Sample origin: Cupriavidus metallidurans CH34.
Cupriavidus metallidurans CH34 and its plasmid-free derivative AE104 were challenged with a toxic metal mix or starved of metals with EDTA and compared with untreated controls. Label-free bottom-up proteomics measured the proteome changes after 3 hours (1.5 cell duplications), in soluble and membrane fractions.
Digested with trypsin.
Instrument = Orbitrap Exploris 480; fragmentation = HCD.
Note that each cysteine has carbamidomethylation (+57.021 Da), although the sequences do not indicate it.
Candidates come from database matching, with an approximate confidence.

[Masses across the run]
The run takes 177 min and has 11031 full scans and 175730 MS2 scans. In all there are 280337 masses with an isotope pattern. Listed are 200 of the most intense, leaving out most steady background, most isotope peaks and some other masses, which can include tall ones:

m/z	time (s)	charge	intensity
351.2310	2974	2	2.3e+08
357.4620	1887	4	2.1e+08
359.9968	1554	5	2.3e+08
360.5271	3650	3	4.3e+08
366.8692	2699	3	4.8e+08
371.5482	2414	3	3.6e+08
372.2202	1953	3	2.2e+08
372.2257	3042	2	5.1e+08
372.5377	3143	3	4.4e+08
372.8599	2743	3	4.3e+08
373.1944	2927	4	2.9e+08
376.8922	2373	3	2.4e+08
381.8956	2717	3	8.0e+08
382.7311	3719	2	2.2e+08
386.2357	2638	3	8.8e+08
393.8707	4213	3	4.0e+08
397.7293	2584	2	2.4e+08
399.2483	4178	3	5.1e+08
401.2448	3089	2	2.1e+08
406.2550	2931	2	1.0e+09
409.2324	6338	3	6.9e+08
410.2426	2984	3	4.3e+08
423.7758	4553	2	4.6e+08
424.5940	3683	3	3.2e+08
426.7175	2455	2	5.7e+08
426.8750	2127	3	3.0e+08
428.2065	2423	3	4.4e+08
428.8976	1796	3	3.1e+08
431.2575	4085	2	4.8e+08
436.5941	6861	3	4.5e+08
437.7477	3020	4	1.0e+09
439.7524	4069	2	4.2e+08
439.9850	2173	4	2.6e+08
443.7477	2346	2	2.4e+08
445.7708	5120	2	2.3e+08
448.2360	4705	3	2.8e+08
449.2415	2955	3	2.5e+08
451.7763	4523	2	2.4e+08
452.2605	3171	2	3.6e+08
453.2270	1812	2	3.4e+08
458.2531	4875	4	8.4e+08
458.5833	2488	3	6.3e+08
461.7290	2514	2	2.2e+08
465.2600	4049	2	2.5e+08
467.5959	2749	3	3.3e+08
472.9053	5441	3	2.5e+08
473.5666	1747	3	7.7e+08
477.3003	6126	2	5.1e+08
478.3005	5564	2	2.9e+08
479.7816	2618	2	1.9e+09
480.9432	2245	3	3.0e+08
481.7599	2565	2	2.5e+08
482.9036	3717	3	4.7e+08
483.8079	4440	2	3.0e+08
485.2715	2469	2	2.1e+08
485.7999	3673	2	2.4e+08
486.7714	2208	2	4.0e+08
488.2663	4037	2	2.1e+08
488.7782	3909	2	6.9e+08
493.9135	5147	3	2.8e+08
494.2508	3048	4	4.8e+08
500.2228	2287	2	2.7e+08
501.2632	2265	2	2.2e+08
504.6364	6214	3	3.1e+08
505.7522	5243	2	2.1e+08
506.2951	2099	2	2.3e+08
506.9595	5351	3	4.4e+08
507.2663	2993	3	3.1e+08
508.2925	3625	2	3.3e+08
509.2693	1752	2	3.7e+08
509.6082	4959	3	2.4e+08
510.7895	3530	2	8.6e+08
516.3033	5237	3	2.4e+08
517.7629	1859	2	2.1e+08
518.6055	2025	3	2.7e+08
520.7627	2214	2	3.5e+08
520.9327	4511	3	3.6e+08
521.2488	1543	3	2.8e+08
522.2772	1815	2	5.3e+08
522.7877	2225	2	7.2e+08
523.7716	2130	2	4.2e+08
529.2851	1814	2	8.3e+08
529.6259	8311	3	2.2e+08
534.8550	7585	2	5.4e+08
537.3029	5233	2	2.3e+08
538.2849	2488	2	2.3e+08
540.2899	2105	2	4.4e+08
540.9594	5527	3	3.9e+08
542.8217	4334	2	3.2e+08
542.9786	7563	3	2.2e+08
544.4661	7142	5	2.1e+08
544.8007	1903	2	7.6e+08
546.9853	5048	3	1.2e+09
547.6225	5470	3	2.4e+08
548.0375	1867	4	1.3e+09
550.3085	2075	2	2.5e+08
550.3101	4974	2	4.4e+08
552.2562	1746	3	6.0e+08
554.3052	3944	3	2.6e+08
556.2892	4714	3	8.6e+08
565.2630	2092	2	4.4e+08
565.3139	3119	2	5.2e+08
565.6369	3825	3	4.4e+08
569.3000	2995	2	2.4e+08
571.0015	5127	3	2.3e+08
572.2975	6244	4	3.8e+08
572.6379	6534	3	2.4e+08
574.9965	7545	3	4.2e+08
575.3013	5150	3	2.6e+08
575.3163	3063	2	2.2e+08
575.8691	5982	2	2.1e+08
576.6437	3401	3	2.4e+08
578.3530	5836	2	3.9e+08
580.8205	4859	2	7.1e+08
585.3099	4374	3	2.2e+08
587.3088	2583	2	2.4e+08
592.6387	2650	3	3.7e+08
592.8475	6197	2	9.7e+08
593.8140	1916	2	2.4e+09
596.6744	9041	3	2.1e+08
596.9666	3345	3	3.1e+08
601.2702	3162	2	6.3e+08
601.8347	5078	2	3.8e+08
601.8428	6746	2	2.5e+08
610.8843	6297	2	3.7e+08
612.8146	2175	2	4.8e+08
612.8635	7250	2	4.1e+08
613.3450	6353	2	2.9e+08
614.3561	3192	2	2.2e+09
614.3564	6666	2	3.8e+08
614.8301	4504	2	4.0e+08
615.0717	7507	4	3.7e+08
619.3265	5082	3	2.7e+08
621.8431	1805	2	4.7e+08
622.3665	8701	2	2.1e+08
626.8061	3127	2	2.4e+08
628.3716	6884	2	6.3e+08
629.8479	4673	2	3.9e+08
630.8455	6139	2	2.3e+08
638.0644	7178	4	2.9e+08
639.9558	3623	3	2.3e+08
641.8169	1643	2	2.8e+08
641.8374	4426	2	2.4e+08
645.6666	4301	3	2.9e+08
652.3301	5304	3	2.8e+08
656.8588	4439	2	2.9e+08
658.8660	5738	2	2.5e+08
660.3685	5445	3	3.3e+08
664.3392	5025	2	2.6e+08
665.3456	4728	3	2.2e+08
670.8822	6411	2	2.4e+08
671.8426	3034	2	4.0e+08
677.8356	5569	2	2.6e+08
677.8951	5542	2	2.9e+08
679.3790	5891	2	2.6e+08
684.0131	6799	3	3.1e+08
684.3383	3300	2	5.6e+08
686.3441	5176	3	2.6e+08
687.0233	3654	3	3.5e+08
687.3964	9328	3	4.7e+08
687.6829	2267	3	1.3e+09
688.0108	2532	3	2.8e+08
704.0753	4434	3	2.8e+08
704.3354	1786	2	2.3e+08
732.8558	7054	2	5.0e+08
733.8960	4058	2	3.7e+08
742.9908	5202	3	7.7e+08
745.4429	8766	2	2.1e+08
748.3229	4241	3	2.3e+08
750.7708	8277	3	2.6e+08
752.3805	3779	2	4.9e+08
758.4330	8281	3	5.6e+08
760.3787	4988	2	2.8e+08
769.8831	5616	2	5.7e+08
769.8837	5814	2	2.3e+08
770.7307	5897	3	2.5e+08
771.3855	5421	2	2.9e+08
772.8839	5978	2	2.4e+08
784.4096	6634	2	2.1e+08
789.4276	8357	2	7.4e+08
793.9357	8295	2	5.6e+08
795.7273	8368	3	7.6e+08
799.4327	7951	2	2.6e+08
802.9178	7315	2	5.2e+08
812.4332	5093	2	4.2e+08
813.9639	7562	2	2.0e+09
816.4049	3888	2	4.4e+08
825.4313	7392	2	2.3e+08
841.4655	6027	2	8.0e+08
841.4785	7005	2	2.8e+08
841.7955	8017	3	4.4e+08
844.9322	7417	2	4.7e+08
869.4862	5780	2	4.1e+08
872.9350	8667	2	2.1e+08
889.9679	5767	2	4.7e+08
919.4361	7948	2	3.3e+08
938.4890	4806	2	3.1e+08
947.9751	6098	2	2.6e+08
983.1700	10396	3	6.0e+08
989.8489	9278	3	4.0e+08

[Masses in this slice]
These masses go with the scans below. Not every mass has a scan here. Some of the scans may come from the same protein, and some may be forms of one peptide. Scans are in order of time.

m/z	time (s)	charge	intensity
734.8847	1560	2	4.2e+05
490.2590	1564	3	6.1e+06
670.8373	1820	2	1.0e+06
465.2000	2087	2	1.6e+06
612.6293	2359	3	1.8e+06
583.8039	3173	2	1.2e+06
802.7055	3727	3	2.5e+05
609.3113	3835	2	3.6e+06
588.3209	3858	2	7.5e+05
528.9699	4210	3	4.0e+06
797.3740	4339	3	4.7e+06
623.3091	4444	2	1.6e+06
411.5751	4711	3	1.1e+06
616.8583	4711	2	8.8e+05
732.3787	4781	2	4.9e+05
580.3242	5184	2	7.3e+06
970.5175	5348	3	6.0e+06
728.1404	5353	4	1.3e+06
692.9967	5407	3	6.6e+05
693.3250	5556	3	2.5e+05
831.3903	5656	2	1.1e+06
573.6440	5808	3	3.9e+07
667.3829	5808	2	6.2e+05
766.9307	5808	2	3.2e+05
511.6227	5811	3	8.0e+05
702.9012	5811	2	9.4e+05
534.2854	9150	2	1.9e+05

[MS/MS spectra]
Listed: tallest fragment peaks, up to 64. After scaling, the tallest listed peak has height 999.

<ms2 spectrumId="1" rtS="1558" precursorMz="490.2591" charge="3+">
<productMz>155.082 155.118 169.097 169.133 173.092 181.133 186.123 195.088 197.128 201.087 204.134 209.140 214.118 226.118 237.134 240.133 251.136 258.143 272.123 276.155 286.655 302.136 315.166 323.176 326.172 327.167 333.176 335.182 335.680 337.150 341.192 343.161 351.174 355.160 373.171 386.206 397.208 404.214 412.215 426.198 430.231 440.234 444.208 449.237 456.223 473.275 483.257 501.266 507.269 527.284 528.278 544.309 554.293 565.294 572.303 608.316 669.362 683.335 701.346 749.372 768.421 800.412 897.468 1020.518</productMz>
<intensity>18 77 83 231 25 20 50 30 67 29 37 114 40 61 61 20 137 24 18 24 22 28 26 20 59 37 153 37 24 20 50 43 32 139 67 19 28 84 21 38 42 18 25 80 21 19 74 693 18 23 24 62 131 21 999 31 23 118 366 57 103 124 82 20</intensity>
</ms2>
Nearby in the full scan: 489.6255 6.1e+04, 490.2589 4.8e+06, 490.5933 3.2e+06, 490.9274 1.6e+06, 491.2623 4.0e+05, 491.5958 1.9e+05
Annotated peaks:
- 276.155: y_2
- 333.176: y_3
- 404.214: y_4
- 701.346: y_7
- 351.174: y_7(2+)
- 800.412: y_8
- 430.231: b_4
- 501.266: b_5
- 251.136: b_5(2+)
- 572.303: b_6
- 286.655: b_6(2+)
- 669.362: b_7
- 335.182: b_7(2+)
- 768.421: b_8
- 897.468: b_9
- 449.237: b_9(2+)
- 258.143: y_2-H2O
- 315.166: y_3-H2O
- 386.206: y_4-H2O
- 683.335: y_7-H2O
- 412.215: b_4-H2O
- 483.257: b_5-H2O
- 554.293: b_6-H2O
- 326.172: b_7-H2O(2+)
- 440.234: b_9-H2O(2+)
- 544.309: a_6
- 169.097: internal AP
- 169.133: internal PV-CO
- 173.092: internal EA-CO
- 197.128: internal PV
- 201.087: internal EA
- 214.118: internal AAA
- 226.118: internal PAG
- 240.133: internal AAP
- 272.123: internal EAA
- 302.136: internal TEA
- 343.161: internal EAAA
- 355.160: internal PAGE
- 373.171: internal TEAA
- 397.208: internal APVE
- 565.294: internal PVEAPA
Matches:
* KTEAAAPVEAPAGEK - 99%
Protein: Uncharacterized protein (Rmet_2491, Q1LKF8)

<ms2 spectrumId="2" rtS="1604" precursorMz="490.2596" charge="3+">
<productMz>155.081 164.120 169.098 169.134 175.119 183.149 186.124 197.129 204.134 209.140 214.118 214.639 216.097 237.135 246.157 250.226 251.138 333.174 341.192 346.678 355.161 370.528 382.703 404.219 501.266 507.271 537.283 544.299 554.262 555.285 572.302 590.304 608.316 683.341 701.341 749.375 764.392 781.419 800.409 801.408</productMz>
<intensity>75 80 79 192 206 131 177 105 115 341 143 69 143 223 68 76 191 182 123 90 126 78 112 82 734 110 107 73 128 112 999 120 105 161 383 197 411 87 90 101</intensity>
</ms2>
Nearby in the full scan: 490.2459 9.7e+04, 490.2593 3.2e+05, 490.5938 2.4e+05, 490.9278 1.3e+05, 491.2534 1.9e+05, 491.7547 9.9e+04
The same precursor as scan 1. Shared peaks include scan 1's b_5, b_5(2+), b_6, y_3, y_4, y_7 and y_8.
Annotated peaks:
- 333.174: y_3
- 404.219: y_4
- 701.341: y_7
- 800.409: y_8
- 501.266: b_5
- 251.138: b_5(2+)
- 572.302: b_6
- 683.341: y_7-H2O
- 555.285: b_6-NH3
- 169.098: internal AP
- 169.134: internal PV-CO
- 197.129: internal PV
- 214.118: internal AAA
- 355.161: internal PAGE
Matches:
* KTEAAAPVEAPAGEK - 90%
Protein: Uncharacterized protein (Rmet_2491, Q1LKF8)

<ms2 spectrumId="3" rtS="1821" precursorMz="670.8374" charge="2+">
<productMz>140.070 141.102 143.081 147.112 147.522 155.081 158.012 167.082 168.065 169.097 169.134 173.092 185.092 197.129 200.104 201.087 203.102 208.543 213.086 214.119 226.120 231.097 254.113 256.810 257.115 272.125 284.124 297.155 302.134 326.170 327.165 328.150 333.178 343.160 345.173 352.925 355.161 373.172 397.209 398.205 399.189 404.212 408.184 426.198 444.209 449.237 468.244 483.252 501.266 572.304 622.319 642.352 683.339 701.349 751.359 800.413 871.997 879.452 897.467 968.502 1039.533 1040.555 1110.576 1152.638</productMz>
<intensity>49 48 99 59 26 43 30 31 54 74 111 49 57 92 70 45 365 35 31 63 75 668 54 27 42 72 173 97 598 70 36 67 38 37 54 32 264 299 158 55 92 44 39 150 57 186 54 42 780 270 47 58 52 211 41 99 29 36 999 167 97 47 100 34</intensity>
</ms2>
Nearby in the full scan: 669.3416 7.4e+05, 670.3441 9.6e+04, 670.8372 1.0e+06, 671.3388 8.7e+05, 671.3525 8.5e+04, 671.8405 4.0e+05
Relative to scan 1, the neutral mass is about 128.10 Da lighter. Recurring here: that scan's y_3, y_4, y_7 and y_8. Moved by the same mass: scan 1's b_4 to 302.134 (b_3 here), b_5 to 373.172 (b_4 here), b_6 to 444.209 (b_5 here).
Annotated peaks:
- 147.112: y_1
- 333.178: y_3
- 404.212: y_4
- 501.266: y_5
- 572.304: y_6
- 701.349: y_7
- 800.413: y_8
- 897.467: y_9
- 449.237: y_9(2+)
- 968.502: y_10
- 1039.533: y_11
- 1110.576: y_12
- 231.097: b_2
- 302.134: b_3
- 373.172: b_4
- 444.209: b_5
- 483.252: y_5-H2O
- 683.339: y_7-H2O
- 879.452: y_9-H2O
- 213.086: b_2-H2O
- 284.124: b_3-H2O
- 355.161: b_4-H2O
- 426.198: b_5-H2O
- 622.319: b_7-H2O
- 751.359: b_8-H2O
- 203.102: a_2
- 345.173: a_4
- 141.102: internal AP-CO
- 143.081: internal AA
- 169.097: internal AP
- 169.134: internal PV-CO
- 173.092: internal EA-CO
- 197.129: internal PV
- 201.087: internal EA
- 214.119: internal AAA
- 226.120: internal PAG
- 254.113: internal EAA-H2O
- 272.125: internal EAA
- 297.155: internal APAG
- 326.170: internal PVE
- 343.160: internal EAAA
- 397.209: internal APVE
Matches:
* TEAAAPVEAPAGEK - 99%
Protein: Uncharacterized protein (Rmet_2491, Q1LKF8)

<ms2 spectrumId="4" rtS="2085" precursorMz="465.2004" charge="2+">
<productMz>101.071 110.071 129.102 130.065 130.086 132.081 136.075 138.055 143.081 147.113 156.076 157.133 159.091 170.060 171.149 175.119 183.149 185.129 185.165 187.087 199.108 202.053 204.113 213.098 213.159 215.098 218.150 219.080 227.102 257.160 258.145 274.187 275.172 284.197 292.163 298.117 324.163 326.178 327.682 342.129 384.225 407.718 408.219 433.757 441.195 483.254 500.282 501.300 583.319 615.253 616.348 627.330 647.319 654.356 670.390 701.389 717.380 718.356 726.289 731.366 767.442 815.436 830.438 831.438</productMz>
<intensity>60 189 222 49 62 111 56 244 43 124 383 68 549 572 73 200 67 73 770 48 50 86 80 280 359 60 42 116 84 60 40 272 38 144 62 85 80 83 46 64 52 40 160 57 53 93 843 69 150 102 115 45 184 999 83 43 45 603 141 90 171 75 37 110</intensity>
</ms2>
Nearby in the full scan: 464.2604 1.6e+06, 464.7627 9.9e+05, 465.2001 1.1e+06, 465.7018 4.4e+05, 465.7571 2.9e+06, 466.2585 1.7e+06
Annotated peaks:
- 156.076: y_1
- 213.098: y_2
- 326.178: y_3
- 615.253: y_5
- 726.289: y_6-NH3
- 298.117: b_2-NH3
- 101.071: immonium Q
- 110.071: immonium H
- 159.091: immonium W
Matches:
* WQCELGH - 60%
Protein: Uncharacterized protein (Rmet_2491, Q1LKF8), if the peptide is right

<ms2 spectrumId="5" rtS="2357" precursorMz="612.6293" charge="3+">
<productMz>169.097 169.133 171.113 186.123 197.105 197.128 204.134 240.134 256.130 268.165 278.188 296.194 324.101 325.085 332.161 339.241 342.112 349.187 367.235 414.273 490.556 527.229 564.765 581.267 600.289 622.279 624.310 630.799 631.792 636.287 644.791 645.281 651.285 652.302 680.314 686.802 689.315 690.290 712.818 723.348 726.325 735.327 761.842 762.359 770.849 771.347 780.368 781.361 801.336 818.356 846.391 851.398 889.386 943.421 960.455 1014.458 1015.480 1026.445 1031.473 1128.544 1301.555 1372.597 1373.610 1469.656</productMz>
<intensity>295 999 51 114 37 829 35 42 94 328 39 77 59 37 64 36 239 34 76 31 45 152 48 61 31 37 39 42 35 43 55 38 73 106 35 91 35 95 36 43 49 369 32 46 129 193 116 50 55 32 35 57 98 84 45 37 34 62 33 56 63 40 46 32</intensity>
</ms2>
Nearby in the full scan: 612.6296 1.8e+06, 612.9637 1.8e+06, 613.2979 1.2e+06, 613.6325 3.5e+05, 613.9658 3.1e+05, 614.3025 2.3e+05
Annotated peaks: -
Matches: unidentified

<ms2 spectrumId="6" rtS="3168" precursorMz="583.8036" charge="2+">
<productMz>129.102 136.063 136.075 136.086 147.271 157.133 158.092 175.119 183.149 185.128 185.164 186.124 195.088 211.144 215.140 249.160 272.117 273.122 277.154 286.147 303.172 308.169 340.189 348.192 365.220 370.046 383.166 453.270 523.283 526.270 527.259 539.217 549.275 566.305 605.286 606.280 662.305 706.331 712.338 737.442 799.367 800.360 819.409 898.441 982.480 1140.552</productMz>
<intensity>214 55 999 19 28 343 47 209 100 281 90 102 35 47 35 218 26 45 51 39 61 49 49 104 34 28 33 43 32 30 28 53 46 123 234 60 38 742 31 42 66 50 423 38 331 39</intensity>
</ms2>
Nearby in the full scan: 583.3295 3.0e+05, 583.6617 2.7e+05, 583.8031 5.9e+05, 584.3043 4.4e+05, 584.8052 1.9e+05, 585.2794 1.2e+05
Annotated peaks:
- 175.119: y_1
- 605.286: y_5
- 706.331: y_6
- 819.409: y_7
- 982.480: y_8
- 185.128: b_2
- 348.192: b_3
- 158.092: y_1-NH3
- 286.147: y_2-NH3
- 157.133: a_2
- 215.140: internal IT
- 249.160: internal LY-CO
- 273.122: internal TGN
- 277.154: internal LY
- 136.075: immonium Y
Matches:
* ALYITGNMQR - 99%
Protein: Uncharacterized protein (Rmet_2491, Q1LKF8)

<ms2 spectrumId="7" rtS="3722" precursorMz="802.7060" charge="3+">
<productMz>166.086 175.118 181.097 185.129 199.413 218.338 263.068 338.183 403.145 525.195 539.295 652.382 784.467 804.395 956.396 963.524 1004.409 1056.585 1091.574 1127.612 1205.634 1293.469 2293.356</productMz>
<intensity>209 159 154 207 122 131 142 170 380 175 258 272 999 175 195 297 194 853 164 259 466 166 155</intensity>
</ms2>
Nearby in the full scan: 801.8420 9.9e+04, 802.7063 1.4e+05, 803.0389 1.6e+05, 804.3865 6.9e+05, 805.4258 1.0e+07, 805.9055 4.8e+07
Annotated peaks:
- 175.118: y_1
- 784.467: y_8
- 1056.585: y_12
- 1127.612: y_13
- 185.129: b_2
- 1004.409: b_9
- 263.068: internal DM(+15.99)
Matches:
* LADECQTADM(+15.99)QAGGSAPTVAGALR - 90%
Protein: Uncharacterized protein (Rmet_2491, Q1LKF8)

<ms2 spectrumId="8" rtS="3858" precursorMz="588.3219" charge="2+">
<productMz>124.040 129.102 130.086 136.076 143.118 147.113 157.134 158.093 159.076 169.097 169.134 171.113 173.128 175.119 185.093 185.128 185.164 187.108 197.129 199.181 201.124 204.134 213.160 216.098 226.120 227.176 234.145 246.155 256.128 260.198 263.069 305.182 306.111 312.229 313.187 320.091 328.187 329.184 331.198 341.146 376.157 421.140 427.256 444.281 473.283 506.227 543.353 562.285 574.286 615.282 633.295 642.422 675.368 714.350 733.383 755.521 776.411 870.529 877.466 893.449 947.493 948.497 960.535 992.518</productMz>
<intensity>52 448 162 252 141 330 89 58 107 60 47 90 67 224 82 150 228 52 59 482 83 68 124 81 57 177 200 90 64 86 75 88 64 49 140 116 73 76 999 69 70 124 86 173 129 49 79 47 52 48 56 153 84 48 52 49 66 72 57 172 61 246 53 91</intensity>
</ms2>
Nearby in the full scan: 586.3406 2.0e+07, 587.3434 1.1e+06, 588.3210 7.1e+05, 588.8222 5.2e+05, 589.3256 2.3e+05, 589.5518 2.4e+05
Annotated peaks:
- 147.113: y_1
- 234.145: y_2
- 331.198: y_3
- 444.281: y_4
- 543.353: y_5
- 642.422: y_6
- 870.529: y_8
- 159.076: b_2
- 306.111: b_3
- 421.140: b_4
- 633.295: b_6
- 129.102: y_1-H2O
- 130.086: y_1-NH3
- 313.187: y_3-H2O
- 427.256: y_4-NH3
- 615.282: b_6-H2O
- 714.350: b_7-H2O
- 312.229: internal LVV
- 320.091: internal GM(+15.99)D
- 328.187: internal DLV
- 376.157: internal M(+15.99)DL
Matches:
* TGM(+15.99)DLVVIPSK - 99%
Protein: Uncharacterized protein (Rmet_2491, Q1LKF8)

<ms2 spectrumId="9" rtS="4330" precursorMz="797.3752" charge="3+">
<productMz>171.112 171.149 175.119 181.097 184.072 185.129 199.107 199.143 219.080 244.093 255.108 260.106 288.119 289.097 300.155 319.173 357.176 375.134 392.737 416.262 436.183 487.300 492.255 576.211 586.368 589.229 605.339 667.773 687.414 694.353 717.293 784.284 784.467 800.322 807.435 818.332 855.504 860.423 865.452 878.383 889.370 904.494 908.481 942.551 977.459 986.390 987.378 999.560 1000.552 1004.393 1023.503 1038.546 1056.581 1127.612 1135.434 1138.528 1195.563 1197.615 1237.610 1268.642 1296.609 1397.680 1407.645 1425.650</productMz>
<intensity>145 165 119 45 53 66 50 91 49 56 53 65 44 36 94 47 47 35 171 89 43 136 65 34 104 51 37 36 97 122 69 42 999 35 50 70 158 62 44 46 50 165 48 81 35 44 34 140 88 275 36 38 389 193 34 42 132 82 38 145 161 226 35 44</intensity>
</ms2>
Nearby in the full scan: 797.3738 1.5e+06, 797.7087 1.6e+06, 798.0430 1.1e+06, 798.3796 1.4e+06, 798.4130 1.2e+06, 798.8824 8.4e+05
Against scan 7, this peptide measures about 15.99 Da lighter. Shared peaks include that scan's b_2, b_9, y_1, y_8, y_12 and y_13.
Annotated peaks:
- 175.119: y_1
- 416.262: y_4
- 487.300: y_5
- 586.368: y_6
- 687.414: y_7
- 784.467: y_8
- 392.737: y_8(2+)
- 855.504: y_9
- 999.560: y_11
- 1056.581: y_12
- 1127.612: y_13
- 185.129: b_2
- 300.155: b_3
- 589.229: b_5
- 717.293: b_6
- 818.332: b_7
- 889.370: b_8
- 1004.393: b_9
- 1135.434: b_10
- 800.322: b_7-H2O
- 986.390: b_9-H2O
- 987.378: b_9-NH3
- 1195.563: prec(2+)
- 171.112: internal VA
- 181.097: internal PT-H2O
- 199.107: internal PT
- 260.106: internal MQ
- 288.119: internal TAD
- 289.097: internal CQ
- 357.176: internal SAPT
- 375.134: internal DMQ
Matches:
* LADECQTADMQAGGSAPTVAGALR - 99%
Protein: Uncharacterized protein (Rmet_2491, Q1LKF8)

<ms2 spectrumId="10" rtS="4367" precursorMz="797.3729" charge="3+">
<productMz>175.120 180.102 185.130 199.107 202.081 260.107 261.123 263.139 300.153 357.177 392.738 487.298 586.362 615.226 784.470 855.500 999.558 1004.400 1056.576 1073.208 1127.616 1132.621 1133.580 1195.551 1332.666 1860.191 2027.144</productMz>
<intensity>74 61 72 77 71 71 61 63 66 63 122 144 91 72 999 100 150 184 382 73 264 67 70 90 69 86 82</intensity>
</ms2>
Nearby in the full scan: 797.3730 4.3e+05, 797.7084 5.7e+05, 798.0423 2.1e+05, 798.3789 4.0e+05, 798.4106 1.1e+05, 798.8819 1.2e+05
The same precursor as scan 9. The peaks in common include that scan's y_5, y_6, y_8, y_8(2+), y_9, y_11, y_12 and y_13.
Annotated peaks:
- 175.120: y_1
- 487.298: y_5
- 586.362: y_6
- 784.470: y_8
- 392.738: y_8(2+)
- 855.500: y_9
- 999.558: y_11
- 1056.576: y_12
- 1127.616: y_13
- 185.130: b_2
- 300.153: b_3
- 1004.400: b_9
- 1195.551: prec(2+)
- 199.107: internal PT
- 202.081: internal GGS
- 260.107: internal MQ
- 357.177: internal SAPT
Matches:
* LADECQTADMQAGGSAPTVAGALR - 90%
Protein: Uncharacterized protein (Rmet_2491, Q1LKF8)

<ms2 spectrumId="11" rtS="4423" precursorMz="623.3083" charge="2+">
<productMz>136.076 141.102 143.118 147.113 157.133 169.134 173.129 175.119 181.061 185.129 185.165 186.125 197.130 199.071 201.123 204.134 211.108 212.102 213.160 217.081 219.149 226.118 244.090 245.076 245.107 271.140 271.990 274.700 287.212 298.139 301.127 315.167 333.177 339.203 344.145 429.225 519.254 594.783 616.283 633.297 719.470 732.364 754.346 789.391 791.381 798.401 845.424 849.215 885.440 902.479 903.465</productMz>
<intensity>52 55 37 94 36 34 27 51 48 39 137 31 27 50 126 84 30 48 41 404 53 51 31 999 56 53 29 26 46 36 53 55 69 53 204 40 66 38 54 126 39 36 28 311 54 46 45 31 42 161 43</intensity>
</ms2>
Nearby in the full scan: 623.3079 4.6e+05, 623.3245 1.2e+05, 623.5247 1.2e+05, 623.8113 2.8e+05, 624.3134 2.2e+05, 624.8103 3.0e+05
Annotated peaks:
- 147.113: y_1
- 204.134: y_2
- 333.177: y_3
- 519.254: y_4
- 633.297: y_5
- 732.364: y_6
- 789.391: y_7
- 902.479: y_8
- 245.076: b_2
- 344.145: b_3
- 186.125: y_2-H2O
- 315.167: y_3-H2O
- 885.440: y_8-NH3
- 217.081: a_2
- 185.165: internal VI-CO
- 213.160: internal VI
- 271.140: internal GVN
- 301.127: internal NW
Matches:
* DEVIGVNWEGK - 99%
Protein: Uncharacterized protein (Rmet_2491, Q1LKF8)

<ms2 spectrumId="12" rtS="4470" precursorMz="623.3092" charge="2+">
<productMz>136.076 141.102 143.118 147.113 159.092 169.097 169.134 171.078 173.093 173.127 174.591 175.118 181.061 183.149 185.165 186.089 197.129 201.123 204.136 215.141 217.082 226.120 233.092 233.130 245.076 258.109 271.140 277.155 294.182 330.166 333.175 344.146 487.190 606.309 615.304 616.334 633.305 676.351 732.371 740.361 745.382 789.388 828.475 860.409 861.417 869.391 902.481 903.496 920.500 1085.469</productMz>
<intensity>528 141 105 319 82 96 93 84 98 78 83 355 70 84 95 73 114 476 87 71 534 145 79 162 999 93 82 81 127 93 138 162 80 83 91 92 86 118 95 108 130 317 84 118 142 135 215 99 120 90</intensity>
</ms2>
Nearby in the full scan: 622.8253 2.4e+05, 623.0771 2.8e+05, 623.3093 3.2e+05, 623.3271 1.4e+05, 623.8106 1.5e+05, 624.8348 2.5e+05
The same precursor as scan 11. The peaks in common include that scan's b_3, y_1, y_2, y_3, y_5, y_6, y_7 and y_8.
Annotated peaks:
- 147.113: y_1
- 204.136: y_2
- 333.175: y_3
- 633.305: y_5
- 732.371: y_6
- 789.388: y_7
- 902.481: y_8
- 245.076: b_2
- 344.146: b_3
- 217.082: a_2
- 271.140: internal GVN
- 159.092: immonium W
Matches:
* DEVIGVNWEGK - 99%
Protein: Uncharacterized protein (Rmet_2491, Q1LKF8)

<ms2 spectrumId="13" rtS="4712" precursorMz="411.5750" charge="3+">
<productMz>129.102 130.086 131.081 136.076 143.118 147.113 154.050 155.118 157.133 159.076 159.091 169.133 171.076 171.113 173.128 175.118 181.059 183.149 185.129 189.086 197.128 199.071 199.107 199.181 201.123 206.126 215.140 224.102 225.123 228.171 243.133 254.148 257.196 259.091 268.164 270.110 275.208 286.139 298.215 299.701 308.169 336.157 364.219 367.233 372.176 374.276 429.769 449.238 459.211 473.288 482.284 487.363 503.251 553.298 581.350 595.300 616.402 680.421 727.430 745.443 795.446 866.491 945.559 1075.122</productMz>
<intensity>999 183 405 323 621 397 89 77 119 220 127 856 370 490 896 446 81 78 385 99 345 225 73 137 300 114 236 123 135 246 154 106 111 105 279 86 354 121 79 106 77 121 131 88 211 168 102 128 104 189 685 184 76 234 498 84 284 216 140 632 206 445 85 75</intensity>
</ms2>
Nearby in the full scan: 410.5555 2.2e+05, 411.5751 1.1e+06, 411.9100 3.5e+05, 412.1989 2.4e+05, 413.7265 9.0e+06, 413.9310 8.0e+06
Annotated peaks:
- 175.118: y_1
- 206.126: y_3(2+)
- 482.284: y_4
- 581.350: y_5
- 680.421: y_6
- 795.446: y_7
- 197.128: b_2
- 268.164: b_3
- 367.233: b_4
- 553.298: b_6
- 169.133: a_2
- 286.139: internal VAD
- 308.169: internal VAH
Matches:
* PVAVADVVAHVR - 99%
Protein: Proline--tRNA ligase (proS, Q1LIQ4)

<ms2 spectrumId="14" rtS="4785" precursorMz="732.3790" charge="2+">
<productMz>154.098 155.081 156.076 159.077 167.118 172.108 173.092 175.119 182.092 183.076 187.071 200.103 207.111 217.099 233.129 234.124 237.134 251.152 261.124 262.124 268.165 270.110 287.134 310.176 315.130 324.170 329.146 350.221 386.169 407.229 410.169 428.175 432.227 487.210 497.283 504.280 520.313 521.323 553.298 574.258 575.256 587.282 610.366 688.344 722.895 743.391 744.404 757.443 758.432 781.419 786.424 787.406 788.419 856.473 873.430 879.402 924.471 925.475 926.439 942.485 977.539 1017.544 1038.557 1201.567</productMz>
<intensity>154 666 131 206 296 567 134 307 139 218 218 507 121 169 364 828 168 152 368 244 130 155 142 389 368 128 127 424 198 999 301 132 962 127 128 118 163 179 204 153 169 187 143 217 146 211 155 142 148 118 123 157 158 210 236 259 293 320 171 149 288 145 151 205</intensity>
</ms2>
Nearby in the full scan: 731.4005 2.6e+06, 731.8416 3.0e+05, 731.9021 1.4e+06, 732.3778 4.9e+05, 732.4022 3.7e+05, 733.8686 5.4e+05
Annotated peaks:
- 156.076: y_1
- 781.419: y_8
- 977.539: y_10
- 187.071: b_2
- 315.130: b_3
- 386.169: b_4
- 487.210: b_5
- 924.471: b_10
- 159.077: a_2
- 287.134: a_3
- 925.475: b_10 13C
Matches:
* DAQATPVAVADVVAH - 60%
Protein: Proline--tRNA ligase (proS, Q1LIQ4), if the peptide is right

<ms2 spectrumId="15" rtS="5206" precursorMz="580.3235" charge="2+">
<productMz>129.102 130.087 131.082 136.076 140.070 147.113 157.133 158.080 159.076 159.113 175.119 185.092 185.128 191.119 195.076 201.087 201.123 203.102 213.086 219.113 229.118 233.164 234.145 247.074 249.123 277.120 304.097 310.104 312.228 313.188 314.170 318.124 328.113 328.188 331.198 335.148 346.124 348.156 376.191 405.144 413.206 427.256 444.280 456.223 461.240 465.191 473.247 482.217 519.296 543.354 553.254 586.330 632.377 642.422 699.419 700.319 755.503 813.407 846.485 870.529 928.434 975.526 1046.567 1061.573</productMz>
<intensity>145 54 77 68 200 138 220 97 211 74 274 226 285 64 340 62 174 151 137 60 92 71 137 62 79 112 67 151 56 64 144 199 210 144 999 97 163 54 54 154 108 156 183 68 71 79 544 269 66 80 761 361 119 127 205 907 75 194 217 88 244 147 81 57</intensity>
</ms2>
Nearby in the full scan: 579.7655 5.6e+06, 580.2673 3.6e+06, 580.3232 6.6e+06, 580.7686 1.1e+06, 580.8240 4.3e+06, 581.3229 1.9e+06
Compared with scan 8, the neutral mass is about 16.00 Da lighter. Recurring here: scan 8's b_2, y_1, y_2, y_3, y_4, y_5, y_6 and y_8. Moved by the same mass: that scan's b_4 to 405.144.
Annotated peaks:
- 147.113: y_1
- 234.145: y_2
- 331.198: y_3
- 444.280: y_4
- 543.354: y_5
- 642.422: y_6
- 755.503: y_7
- 870.529: y_8
- 159.076: b_2
- 405.144: b_4
- 129.102: y_1-H2O
- 130.087: y_1-NH3
- 313.188: y_3-H2O
- 314.170: y_3-NH3
- 427.256: y_4-NH3
- 131.082: a_2
- 304.097: internal GMD
- 312.228: internal LVV
- 328.188: internal DLV
Matches:
* TGMDLVVIPSK - 99%
Protein: Uncharacterized protein (Rmet_2491, Q1LKF8)
Probable co-eluting peptide: ETDLFAFCR [z=2] - y_1 175.119, y_2 335.148, b_3 346.124, y_3 482.217, y_4 553.254, y_5 700.319, y_6 813.407, y_7 928.434

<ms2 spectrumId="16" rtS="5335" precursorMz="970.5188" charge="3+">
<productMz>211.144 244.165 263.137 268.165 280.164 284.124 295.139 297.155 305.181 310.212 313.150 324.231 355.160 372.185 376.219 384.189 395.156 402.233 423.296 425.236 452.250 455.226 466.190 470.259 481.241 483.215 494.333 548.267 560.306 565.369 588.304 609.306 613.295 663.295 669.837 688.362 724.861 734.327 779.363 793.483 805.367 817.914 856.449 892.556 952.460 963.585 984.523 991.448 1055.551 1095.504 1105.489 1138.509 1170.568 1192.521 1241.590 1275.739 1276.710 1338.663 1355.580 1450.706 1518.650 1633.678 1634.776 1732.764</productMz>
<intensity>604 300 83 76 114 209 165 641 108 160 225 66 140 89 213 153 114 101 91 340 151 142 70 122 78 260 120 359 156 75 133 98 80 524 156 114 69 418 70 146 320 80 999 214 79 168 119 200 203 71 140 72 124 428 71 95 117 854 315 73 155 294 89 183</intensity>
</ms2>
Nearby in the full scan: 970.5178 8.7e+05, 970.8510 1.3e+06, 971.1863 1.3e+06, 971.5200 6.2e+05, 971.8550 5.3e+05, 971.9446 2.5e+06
Annotated peaks:
- 244.165: y_2
- 402.233: y_4
- 688.362: y_7
- 856.449: y_9
- 984.523: y_10
- 1055.551: y_11
- 1170.568: y_12
- 1241.590: y_13
- 1338.663: y_14
- 669.837: y_14(2+)
- 817.914: y_17(2+)
- 268.165: b_3
- 470.259: b_5
- 793.483: b_8
- 892.556: b_9
- 963.585: b_10
- 1275.739: b_13
- 724.861: y_15-H2O(2+)
- 452.250: b_5-H2O
- 284.124: internal PAD
- 295.139: internal PSQ-H2O
- 297.155: internal QPA
- 313.150: internal PSQ
- 355.160: internal PADA
- 384.189: internal APSQ
- 423.296: internal PLLV
- 455.226: internal PASAQ
- 481.241: internal PSQPA
- 494.333: internal PLLVA
Matches:
* APVTTPLLVAPSQPAQPADAQPASAQSAPK - 99%
Protein: Uncharacterized protein (Rmet_2491, Q1LKF8)

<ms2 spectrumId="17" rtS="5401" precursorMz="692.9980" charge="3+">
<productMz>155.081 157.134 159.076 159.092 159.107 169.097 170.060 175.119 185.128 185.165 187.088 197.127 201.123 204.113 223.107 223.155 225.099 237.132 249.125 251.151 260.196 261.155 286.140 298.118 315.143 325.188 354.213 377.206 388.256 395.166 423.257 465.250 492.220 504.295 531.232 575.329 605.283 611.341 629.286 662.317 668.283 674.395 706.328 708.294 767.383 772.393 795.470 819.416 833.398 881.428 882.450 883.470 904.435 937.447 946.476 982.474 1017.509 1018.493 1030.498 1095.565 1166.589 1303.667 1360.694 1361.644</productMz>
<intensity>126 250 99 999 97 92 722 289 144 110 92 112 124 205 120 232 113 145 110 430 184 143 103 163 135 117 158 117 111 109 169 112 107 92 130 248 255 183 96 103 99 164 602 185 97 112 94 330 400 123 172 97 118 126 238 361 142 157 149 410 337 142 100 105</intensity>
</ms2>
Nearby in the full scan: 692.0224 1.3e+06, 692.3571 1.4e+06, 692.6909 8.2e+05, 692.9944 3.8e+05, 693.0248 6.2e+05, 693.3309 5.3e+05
Compared with scan 6, the neutral mass is about 910.38 Da heavier. Shared peaks include that scan's y_1, y_5, y_6, y_7 and y_8.
Annotated peaks:
- 175.119: y_1
- 605.283: y_5
- 706.328: y_6
- 819.416: y_7
- 982.474: y_8
- 1095.565: y_9
- 1166.589: y_10
- 1303.667: y_11
- 1360.694: y_12
- 315.143: b_2
- 531.232: y_4-NH3
- 937.447: y_16-NH3(2+)
- 298.118: b_2-NH3
- 159.092: immonium W
Matches:
* WQCELGHALYITGNMQR - 99%
Protein: Uncharacterized protein (Rmet_2491, Q1LKF8)

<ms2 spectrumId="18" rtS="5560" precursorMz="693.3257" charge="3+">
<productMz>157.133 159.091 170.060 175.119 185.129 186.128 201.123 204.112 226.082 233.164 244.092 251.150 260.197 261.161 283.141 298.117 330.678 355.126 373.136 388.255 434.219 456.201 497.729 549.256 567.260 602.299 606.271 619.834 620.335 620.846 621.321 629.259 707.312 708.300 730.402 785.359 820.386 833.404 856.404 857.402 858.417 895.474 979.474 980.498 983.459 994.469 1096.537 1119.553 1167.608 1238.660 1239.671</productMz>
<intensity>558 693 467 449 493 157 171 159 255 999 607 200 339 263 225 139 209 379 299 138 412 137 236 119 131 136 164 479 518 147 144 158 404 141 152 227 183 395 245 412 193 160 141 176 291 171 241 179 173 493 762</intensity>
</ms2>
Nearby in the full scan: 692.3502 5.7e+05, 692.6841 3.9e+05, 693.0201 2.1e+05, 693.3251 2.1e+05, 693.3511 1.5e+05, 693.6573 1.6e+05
Relative to scan 17, the neutral mass is about 0.98 Da heavier. The peaks in common include that scan's y_1. Shifted by that mass: scan 17's y_5 to 606.271, y_6 to 707.312, y_7 to 820.386, y_8 to 983.459, y_9 to 1096.537.
Annotated peaks:
- 175.119: y_1
- 434.219: y_3
- 606.271: y_5
- 707.312: y_6
- 820.386: y_7
- 983.459: y_8
- 1096.537: y_9
- 456.201: b_7(2+)
- 298.117: b_2-NH3
- 159.091: immonium W
Matches:
* WQCELGHALYITGN(+0.98)MQR - 95%
Protein: Uncharacterized protein (Rmet_2491, Q1LKF8)

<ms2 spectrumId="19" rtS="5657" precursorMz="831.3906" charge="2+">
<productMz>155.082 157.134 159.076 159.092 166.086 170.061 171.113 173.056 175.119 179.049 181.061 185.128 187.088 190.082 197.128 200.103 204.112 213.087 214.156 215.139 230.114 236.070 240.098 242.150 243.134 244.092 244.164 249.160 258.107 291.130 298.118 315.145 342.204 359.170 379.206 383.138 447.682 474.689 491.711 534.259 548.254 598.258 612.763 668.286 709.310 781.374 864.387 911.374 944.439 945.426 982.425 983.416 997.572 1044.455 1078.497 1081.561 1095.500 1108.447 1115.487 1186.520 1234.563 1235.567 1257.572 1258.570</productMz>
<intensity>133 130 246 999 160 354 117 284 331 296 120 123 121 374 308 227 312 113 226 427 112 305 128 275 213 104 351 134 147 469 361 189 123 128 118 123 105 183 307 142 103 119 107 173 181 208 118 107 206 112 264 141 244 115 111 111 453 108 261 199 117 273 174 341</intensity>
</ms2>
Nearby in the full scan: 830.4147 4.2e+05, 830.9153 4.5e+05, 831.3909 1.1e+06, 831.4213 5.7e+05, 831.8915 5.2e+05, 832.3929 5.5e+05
Relative to scan 17, this peptide measures about 415.21 Da lighter. The peaks in common include that scan's b_2. Moved by the same mass: scan 17's y_5 to 190.082 (y_2 here), y_6 to 291.130 (y_3 here).
Annotated peaks:
- 190.082: y_2
- 291.130: y_3
- 315.145: b_2
- 911.374: b_7
- 982.425: b_8
- 491.711: b_8(2+)
- 1095.500: b_9
- 548.254: b_9(2+)
- 1258.570: b_10
- 173.056: y_2-NH3
- 298.118: b_2-NH3
- 447.682: b_7-NH3(2+)
- 379.206: internal LGHA
- 159.092: immonium W
Matches:
* WQCELGHALYITGN - 99%
Protein: Uncharacterized protein (Rmet_2491, Q1LKF8)

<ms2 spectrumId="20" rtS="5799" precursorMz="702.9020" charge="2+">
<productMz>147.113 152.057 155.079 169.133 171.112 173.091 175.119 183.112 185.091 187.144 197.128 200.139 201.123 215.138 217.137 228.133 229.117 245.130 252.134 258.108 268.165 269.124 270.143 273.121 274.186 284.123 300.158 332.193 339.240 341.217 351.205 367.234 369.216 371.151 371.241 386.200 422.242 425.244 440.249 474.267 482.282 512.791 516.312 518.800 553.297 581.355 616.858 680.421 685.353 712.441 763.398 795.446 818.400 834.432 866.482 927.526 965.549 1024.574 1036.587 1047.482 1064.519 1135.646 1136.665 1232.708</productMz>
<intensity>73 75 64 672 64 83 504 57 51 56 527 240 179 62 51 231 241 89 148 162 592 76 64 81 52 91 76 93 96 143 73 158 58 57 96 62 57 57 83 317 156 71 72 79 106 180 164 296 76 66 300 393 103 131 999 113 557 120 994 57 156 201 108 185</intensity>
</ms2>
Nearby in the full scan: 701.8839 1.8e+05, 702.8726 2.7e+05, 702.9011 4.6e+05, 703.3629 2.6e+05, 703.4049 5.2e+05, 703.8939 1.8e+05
Against scan 13, the neutral mass is about 172.09 Da heavier. Recurring here: scan 13's y_1, y_4, y_5, y_6 and y_7. Shifted by that mass: scan 13's b_2 to 369.216 (b_4 here), b_3 to 440.249 (b_5 here).
Annotated peaks:
- 175.119: y_1
- 274.186: y_2
- 482.282: y_4
- 581.355: y_5
- 680.421: y_6
- 795.446: y_7
- 866.482: y_8
- 965.549: y_9
- 1036.587: y_10
- 518.800: y_10(2+)
- 1135.646: y_11
- 1232.708: y_12
- 616.858: y_12(2+)
- 173.091: b_2
- 270.143: b_3
- 369.216: b_4
- 440.249: b_5
- 155.079: b_2-H2O
- 252.134: b_3-H2O
- 351.205: b_4-H2O
- 422.242: b_5-H2O
- 341.217: a_4
- 169.133: internal PV-CO
- 171.112: internal VA
- 197.128: internal PV
- 268.165: internal PVA
- 367.234: internal PVAV
- 553.297: internal PVAVAD
Matches:
* ATPVAVADVVAHVR - 99%
Protein: Proline--tRNA ligase (proS, Q1LIQ4)

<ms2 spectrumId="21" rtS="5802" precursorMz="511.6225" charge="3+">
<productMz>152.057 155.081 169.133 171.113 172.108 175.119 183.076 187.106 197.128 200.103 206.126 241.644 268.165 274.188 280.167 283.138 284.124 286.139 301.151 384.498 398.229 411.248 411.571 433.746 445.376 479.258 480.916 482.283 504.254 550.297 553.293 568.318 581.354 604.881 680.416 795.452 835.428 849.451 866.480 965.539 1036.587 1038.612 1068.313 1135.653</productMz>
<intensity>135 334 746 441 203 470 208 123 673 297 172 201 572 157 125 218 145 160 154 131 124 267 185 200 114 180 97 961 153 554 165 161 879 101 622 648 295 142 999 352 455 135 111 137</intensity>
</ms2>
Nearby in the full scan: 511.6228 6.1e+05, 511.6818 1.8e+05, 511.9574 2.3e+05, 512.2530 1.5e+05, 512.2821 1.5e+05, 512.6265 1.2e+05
Against scan 20, this peptide measures about 128.06 Da heavier. The two peak together, so the shorter may have broken off the longer in the ion source. The peaks in common include scan 20's y_4, y_5, y_6, y_7, y_8, y_9, y_10 and y_11. Shifted by that mass: that scan's b_2 to 301.151 (b_3 here), b_5 to 568.318 (b_6 here).
Annotated peaks:
- 175.119: y_1
- 274.188: y_2
- 411.248: y_3
- 206.126: y_3(2+)
- 482.283: y_4
- 241.644: y_4(2+)
- 581.354: y_5
- 680.416: y_6
- 795.452: y_7
- 398.229: y_7(2+)
- 866.480: y_8
- 433.746: y_8(2+)
- 965.539: y_9
- 1036.587: y_10
- 1135.653: y_11
- 200.103: b_2
- 301.151: b_3
- 568.318: b_6
- 849.451: y_8-NH3
- 183.076: b_2-NH3
- 283.138: b_3-H2O
- 284.124: b_3-NH3
- 479.258: b_5-H2O
- 550.297: b_6-H2O
- 835.428: b_9-H2O
- 172.108: a_2
- 169.133: internal PV-CO
- 171.113: internal VA
- 197.128: internal PV
- 268.165: internal PVA
- 286.139: internal VAD
Matches:
* QATPVAVADVVAHVR - 99%
Protein: Proline--tRNA ligase (proS, Q1LIQ4)

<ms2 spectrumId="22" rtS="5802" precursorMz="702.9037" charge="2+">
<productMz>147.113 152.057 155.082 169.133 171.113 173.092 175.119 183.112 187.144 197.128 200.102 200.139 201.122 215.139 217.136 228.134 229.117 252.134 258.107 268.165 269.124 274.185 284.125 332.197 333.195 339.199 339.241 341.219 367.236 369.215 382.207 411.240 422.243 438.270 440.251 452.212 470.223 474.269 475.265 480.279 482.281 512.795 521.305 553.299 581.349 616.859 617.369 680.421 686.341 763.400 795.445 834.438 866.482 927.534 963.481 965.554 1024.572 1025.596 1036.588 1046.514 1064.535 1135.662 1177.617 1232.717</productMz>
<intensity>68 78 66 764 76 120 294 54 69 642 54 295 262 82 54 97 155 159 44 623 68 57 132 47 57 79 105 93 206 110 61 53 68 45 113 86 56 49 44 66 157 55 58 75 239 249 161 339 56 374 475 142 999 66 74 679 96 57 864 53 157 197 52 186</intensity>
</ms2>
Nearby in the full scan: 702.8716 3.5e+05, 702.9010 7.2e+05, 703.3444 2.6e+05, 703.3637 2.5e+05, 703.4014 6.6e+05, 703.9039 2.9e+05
The same precursor as scan 20 and at about the same time. The peaks in common include scan 20's y_6, y_7, y_8, y_9, y_10, y_11, y_12 and y_12(2+).
Annotated peaks:
- 175.119: y_1
- 274.185: y_2
- 411.240: y_3
- 482.281: y_4
- 581.349: y_5
- 680.421: y_6
- 795.445: y_7
- 866.482: y_8
- 965.554: y_9
- 1036.588: y_10
- 1135.662: y_11
- 1232.717: y_12
- 616.859: y_12(2+)
- 173.092: b_2
- 369.215: b_4
- 440.251: b_5
- 474.269: y_9-H2O(2+)
- 155.082: b_2-H2O
- 252.134: b_3-H2O
- 422.243: b_5-H2O
- 521.305: b_6-H2O
- 341.219: a_4
- 169.133: internal PV-CO
- 171.113: internal VA
- 197.128: internal PV
- 268.165: internal PVA
- 367.236: internal PVAV
- 438.270: internal PVAVA
- 553.299: internal PVAVAD
Matches:
* ATPVAVADVVAHVR - 99%
Protein: Proline--tRNA ligase (proS, Q1LIQ4)

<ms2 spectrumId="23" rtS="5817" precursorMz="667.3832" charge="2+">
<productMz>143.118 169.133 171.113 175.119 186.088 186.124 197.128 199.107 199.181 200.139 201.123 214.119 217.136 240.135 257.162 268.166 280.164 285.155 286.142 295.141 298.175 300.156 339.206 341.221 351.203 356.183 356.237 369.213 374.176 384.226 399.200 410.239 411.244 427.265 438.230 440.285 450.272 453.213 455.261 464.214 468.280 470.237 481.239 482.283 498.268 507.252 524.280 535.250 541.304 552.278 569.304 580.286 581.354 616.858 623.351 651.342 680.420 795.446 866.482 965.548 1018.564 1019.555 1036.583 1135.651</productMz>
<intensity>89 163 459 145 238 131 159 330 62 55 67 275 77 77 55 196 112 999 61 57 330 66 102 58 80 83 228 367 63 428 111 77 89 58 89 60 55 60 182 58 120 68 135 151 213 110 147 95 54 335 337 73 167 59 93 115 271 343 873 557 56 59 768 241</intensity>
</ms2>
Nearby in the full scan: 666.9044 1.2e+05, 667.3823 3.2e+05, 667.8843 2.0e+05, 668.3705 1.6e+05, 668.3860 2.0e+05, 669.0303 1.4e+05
Against scan 20, this peptide measures about 71.04 Da lighter. Recurring here: scan 20's y_5, y_6, y_7, y_8, y_9, y_10, y_11 and y_12(2+). Moved by the same mass: that scan's b_3 to 199.107 (b_2 here), b_4 to 298.175 (b_3 here), b_5 to 369.213 (b_4 here).
Annotated peaks:
- 175.119: y_1
- 411.244: y_3
- 482.283: y_4
- 581.354: y_5
- 680.420: y_6
- 795.446: y_7
- 866.482: y_8
- 965.548: y_9
- 1036.583: y_10
- 1135.651: y_11
- 616.858: y_12(2+)
- 199.107: b_2
- 298.175: b_3
- 369.213: b_4
- 468.280: b_5
- 257.162: y_2-NH3
- 1018.564: y_10-H2O
- 1019.555: y_10-NH3
- 280.164: b_3-H2O
- 351.203: b_4-H2O
- 450.272: b_5-H2O
- 171.113: a_2
- 440.285: a_5
- 169.133: internal PV-CO
- 197.128: internal PV
- 268.166: internal PVA
Matches:
* TPVAVADVVAHVR - 99%
Protein: Proline--tRNA ligase (proS, Q1LIQ4)

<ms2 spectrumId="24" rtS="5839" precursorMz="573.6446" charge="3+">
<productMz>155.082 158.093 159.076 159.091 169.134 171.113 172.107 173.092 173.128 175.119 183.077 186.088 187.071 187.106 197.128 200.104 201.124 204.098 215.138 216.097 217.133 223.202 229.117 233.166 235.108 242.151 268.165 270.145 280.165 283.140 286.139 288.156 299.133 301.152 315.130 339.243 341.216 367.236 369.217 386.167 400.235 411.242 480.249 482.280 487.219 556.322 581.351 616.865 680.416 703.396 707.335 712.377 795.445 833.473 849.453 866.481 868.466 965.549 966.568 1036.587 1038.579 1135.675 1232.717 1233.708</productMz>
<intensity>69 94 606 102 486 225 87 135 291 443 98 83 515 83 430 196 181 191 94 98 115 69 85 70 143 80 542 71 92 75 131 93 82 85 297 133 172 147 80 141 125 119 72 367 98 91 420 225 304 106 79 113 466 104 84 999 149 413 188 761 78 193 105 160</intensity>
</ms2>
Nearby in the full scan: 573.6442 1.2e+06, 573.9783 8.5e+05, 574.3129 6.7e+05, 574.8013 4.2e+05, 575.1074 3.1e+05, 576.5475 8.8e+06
Compared with scan 21, the neutral mass is about 186.07 Da heavier. Shared peaks include scan 21's y_4, y_5, y_6, y_7, y_8, y_9, y_10 and y_11. Shifted by that mass: scan 21's b_2 to 386.167 (b_4 here), b_3 to 487.219 (b_5 here).
Annotated peaks:
- 175.119: y_1
- 411.242: y_3
- 482.280: y_4
- 581.351: y_5
- 680.416: y_6
- 795.445: y_7
- 866.481: y_8
- 965.549: y_9
- 1036.587: y_10
- 1135.675: y_11
- 1232.717: y_12
- 616.865: y_12(2+)
- 187.071: b_2
- 315.130: b_3
- 386.167: b_4
- 487.219: b_5
- 158.093: y_1-NH3
- 849.453: y_8-NH3
- 159.076: a_2
- 155.082: internal AT-H2O
- 169.134: internal PV-CO
- 171.113: internal VA
- 172.107: internal AQ-CO
- 173.092: internal AT
- 197.128: internal PV
- 200.104: internal AQ
- 242.151: internal AVA
- 268.165: internal PVA
- 270.145: internal ATP
- 283.140: internal QAT-H2O
- 286.139: internal VAD
- 301.152: internal QAT
- 341.216: internal VAVA
- 367.236: internal PVAV
Matches:
* DAQATPVAVADVVAHVR - 99%
Protein: Proline--tRNA ligase (proS, Q1LIQ4)

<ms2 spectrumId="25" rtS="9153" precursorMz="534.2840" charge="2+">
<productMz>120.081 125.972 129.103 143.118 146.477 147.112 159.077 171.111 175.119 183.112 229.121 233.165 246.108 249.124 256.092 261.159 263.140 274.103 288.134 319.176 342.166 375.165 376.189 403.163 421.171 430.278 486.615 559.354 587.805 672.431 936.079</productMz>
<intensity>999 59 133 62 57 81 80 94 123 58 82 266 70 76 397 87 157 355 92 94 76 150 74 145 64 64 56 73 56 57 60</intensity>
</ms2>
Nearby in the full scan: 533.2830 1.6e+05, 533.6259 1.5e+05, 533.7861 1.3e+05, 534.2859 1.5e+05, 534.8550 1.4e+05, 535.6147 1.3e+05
Annotated peaks: -
Matches: no reliable match

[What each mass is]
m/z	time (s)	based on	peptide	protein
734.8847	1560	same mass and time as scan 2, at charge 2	KTEAAAPVEAPAGEK	Uncharacterized protein (Q1LKF8)
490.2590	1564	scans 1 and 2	KTEAAAPVEAPAGEK	Uncharacterized protein (Q1LKF8)
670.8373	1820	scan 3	TEAAAPVEAPAGEK	Uncharacterized protein (Q1LKF8)
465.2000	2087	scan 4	WQCELGH (uncertain)	Uncharacterized protein (Q1LKF8), if the peptide is right
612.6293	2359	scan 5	unknown	-
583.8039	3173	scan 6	ALYITGNMQR	Uncharacterized protein (Q1LKF8)
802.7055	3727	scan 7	LADECQTADM(+15.99)QAGGSAPTVAGALR	Uncharacterized protein (Q1LKF8)
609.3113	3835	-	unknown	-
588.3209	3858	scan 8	TGM(+15.99)DLVVIPSK	Uncharacterized protein (Q1LKF8)
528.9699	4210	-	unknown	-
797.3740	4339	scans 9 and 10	LADECQTADMQAGGSAPTVAGALR	Uncharacterized protein (Q1LKF8)
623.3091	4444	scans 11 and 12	DEVIGVNWEGK	Uncharacterized protein (Q1LKF8)
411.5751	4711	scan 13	PVAVADVVAHVR	proS
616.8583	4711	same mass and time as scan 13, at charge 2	PVAVADVVAHVR	proS
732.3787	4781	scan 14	DAQATPVAVADVVAH (uncertain)	proS, if the peptide is right
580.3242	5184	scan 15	TGMDLVVIPSK	Uncharacterized protein (Q1LKF8)
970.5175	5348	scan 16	APVTTPLLVAPSQPAQPADAQPASAQSAPK	Uncharacterized protein (Q1LKF8)
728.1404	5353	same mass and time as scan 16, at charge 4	APVTTPLLVAPSQPAQPADAQPASAQSAPK	Uncharacterized protein (Q1LKF8)
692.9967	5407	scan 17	WQCELGHALYITGNMQR	Uncharacterized protein (Q1LKF8)
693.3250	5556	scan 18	WQCELGHALYITGN(+0.98)MQR	Uncharacterized protein (Q1LKF8)
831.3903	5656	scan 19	WQCELGHALYITGN	Uncharacterized protein (Q1LKF8)
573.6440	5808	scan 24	DAQATPVAVADVVAHVR	proS
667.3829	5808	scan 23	TPVAVADVVAHVR	proS
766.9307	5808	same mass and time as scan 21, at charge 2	QATPVAVADVVAHVR	proS
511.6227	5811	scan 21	QATPVAVADVVAHVR	proS
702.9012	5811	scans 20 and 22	ATPVAVADVVAHVR	proS
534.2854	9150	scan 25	unknown	-

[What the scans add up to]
- Scans 1, 2, 3, 6, 7, 8, 9, 10, 11, 12, 15, 16, 17, 18 and 19: 9 peptides of Uncharacterized protein (Rmet_2491, Q1LKF8). These scans cover residues 44-86, 107-117 and 129-182 of its 183 residues. Scan 4 may belong here too.
- Scans 13, 20, 21, 22, 23 and 24: 5 peptides of Proline--tRNA ligase (proS, Q1LIQ4). These scans cover residues 552-568 of its 573 residues. Scan 14 may belong here too.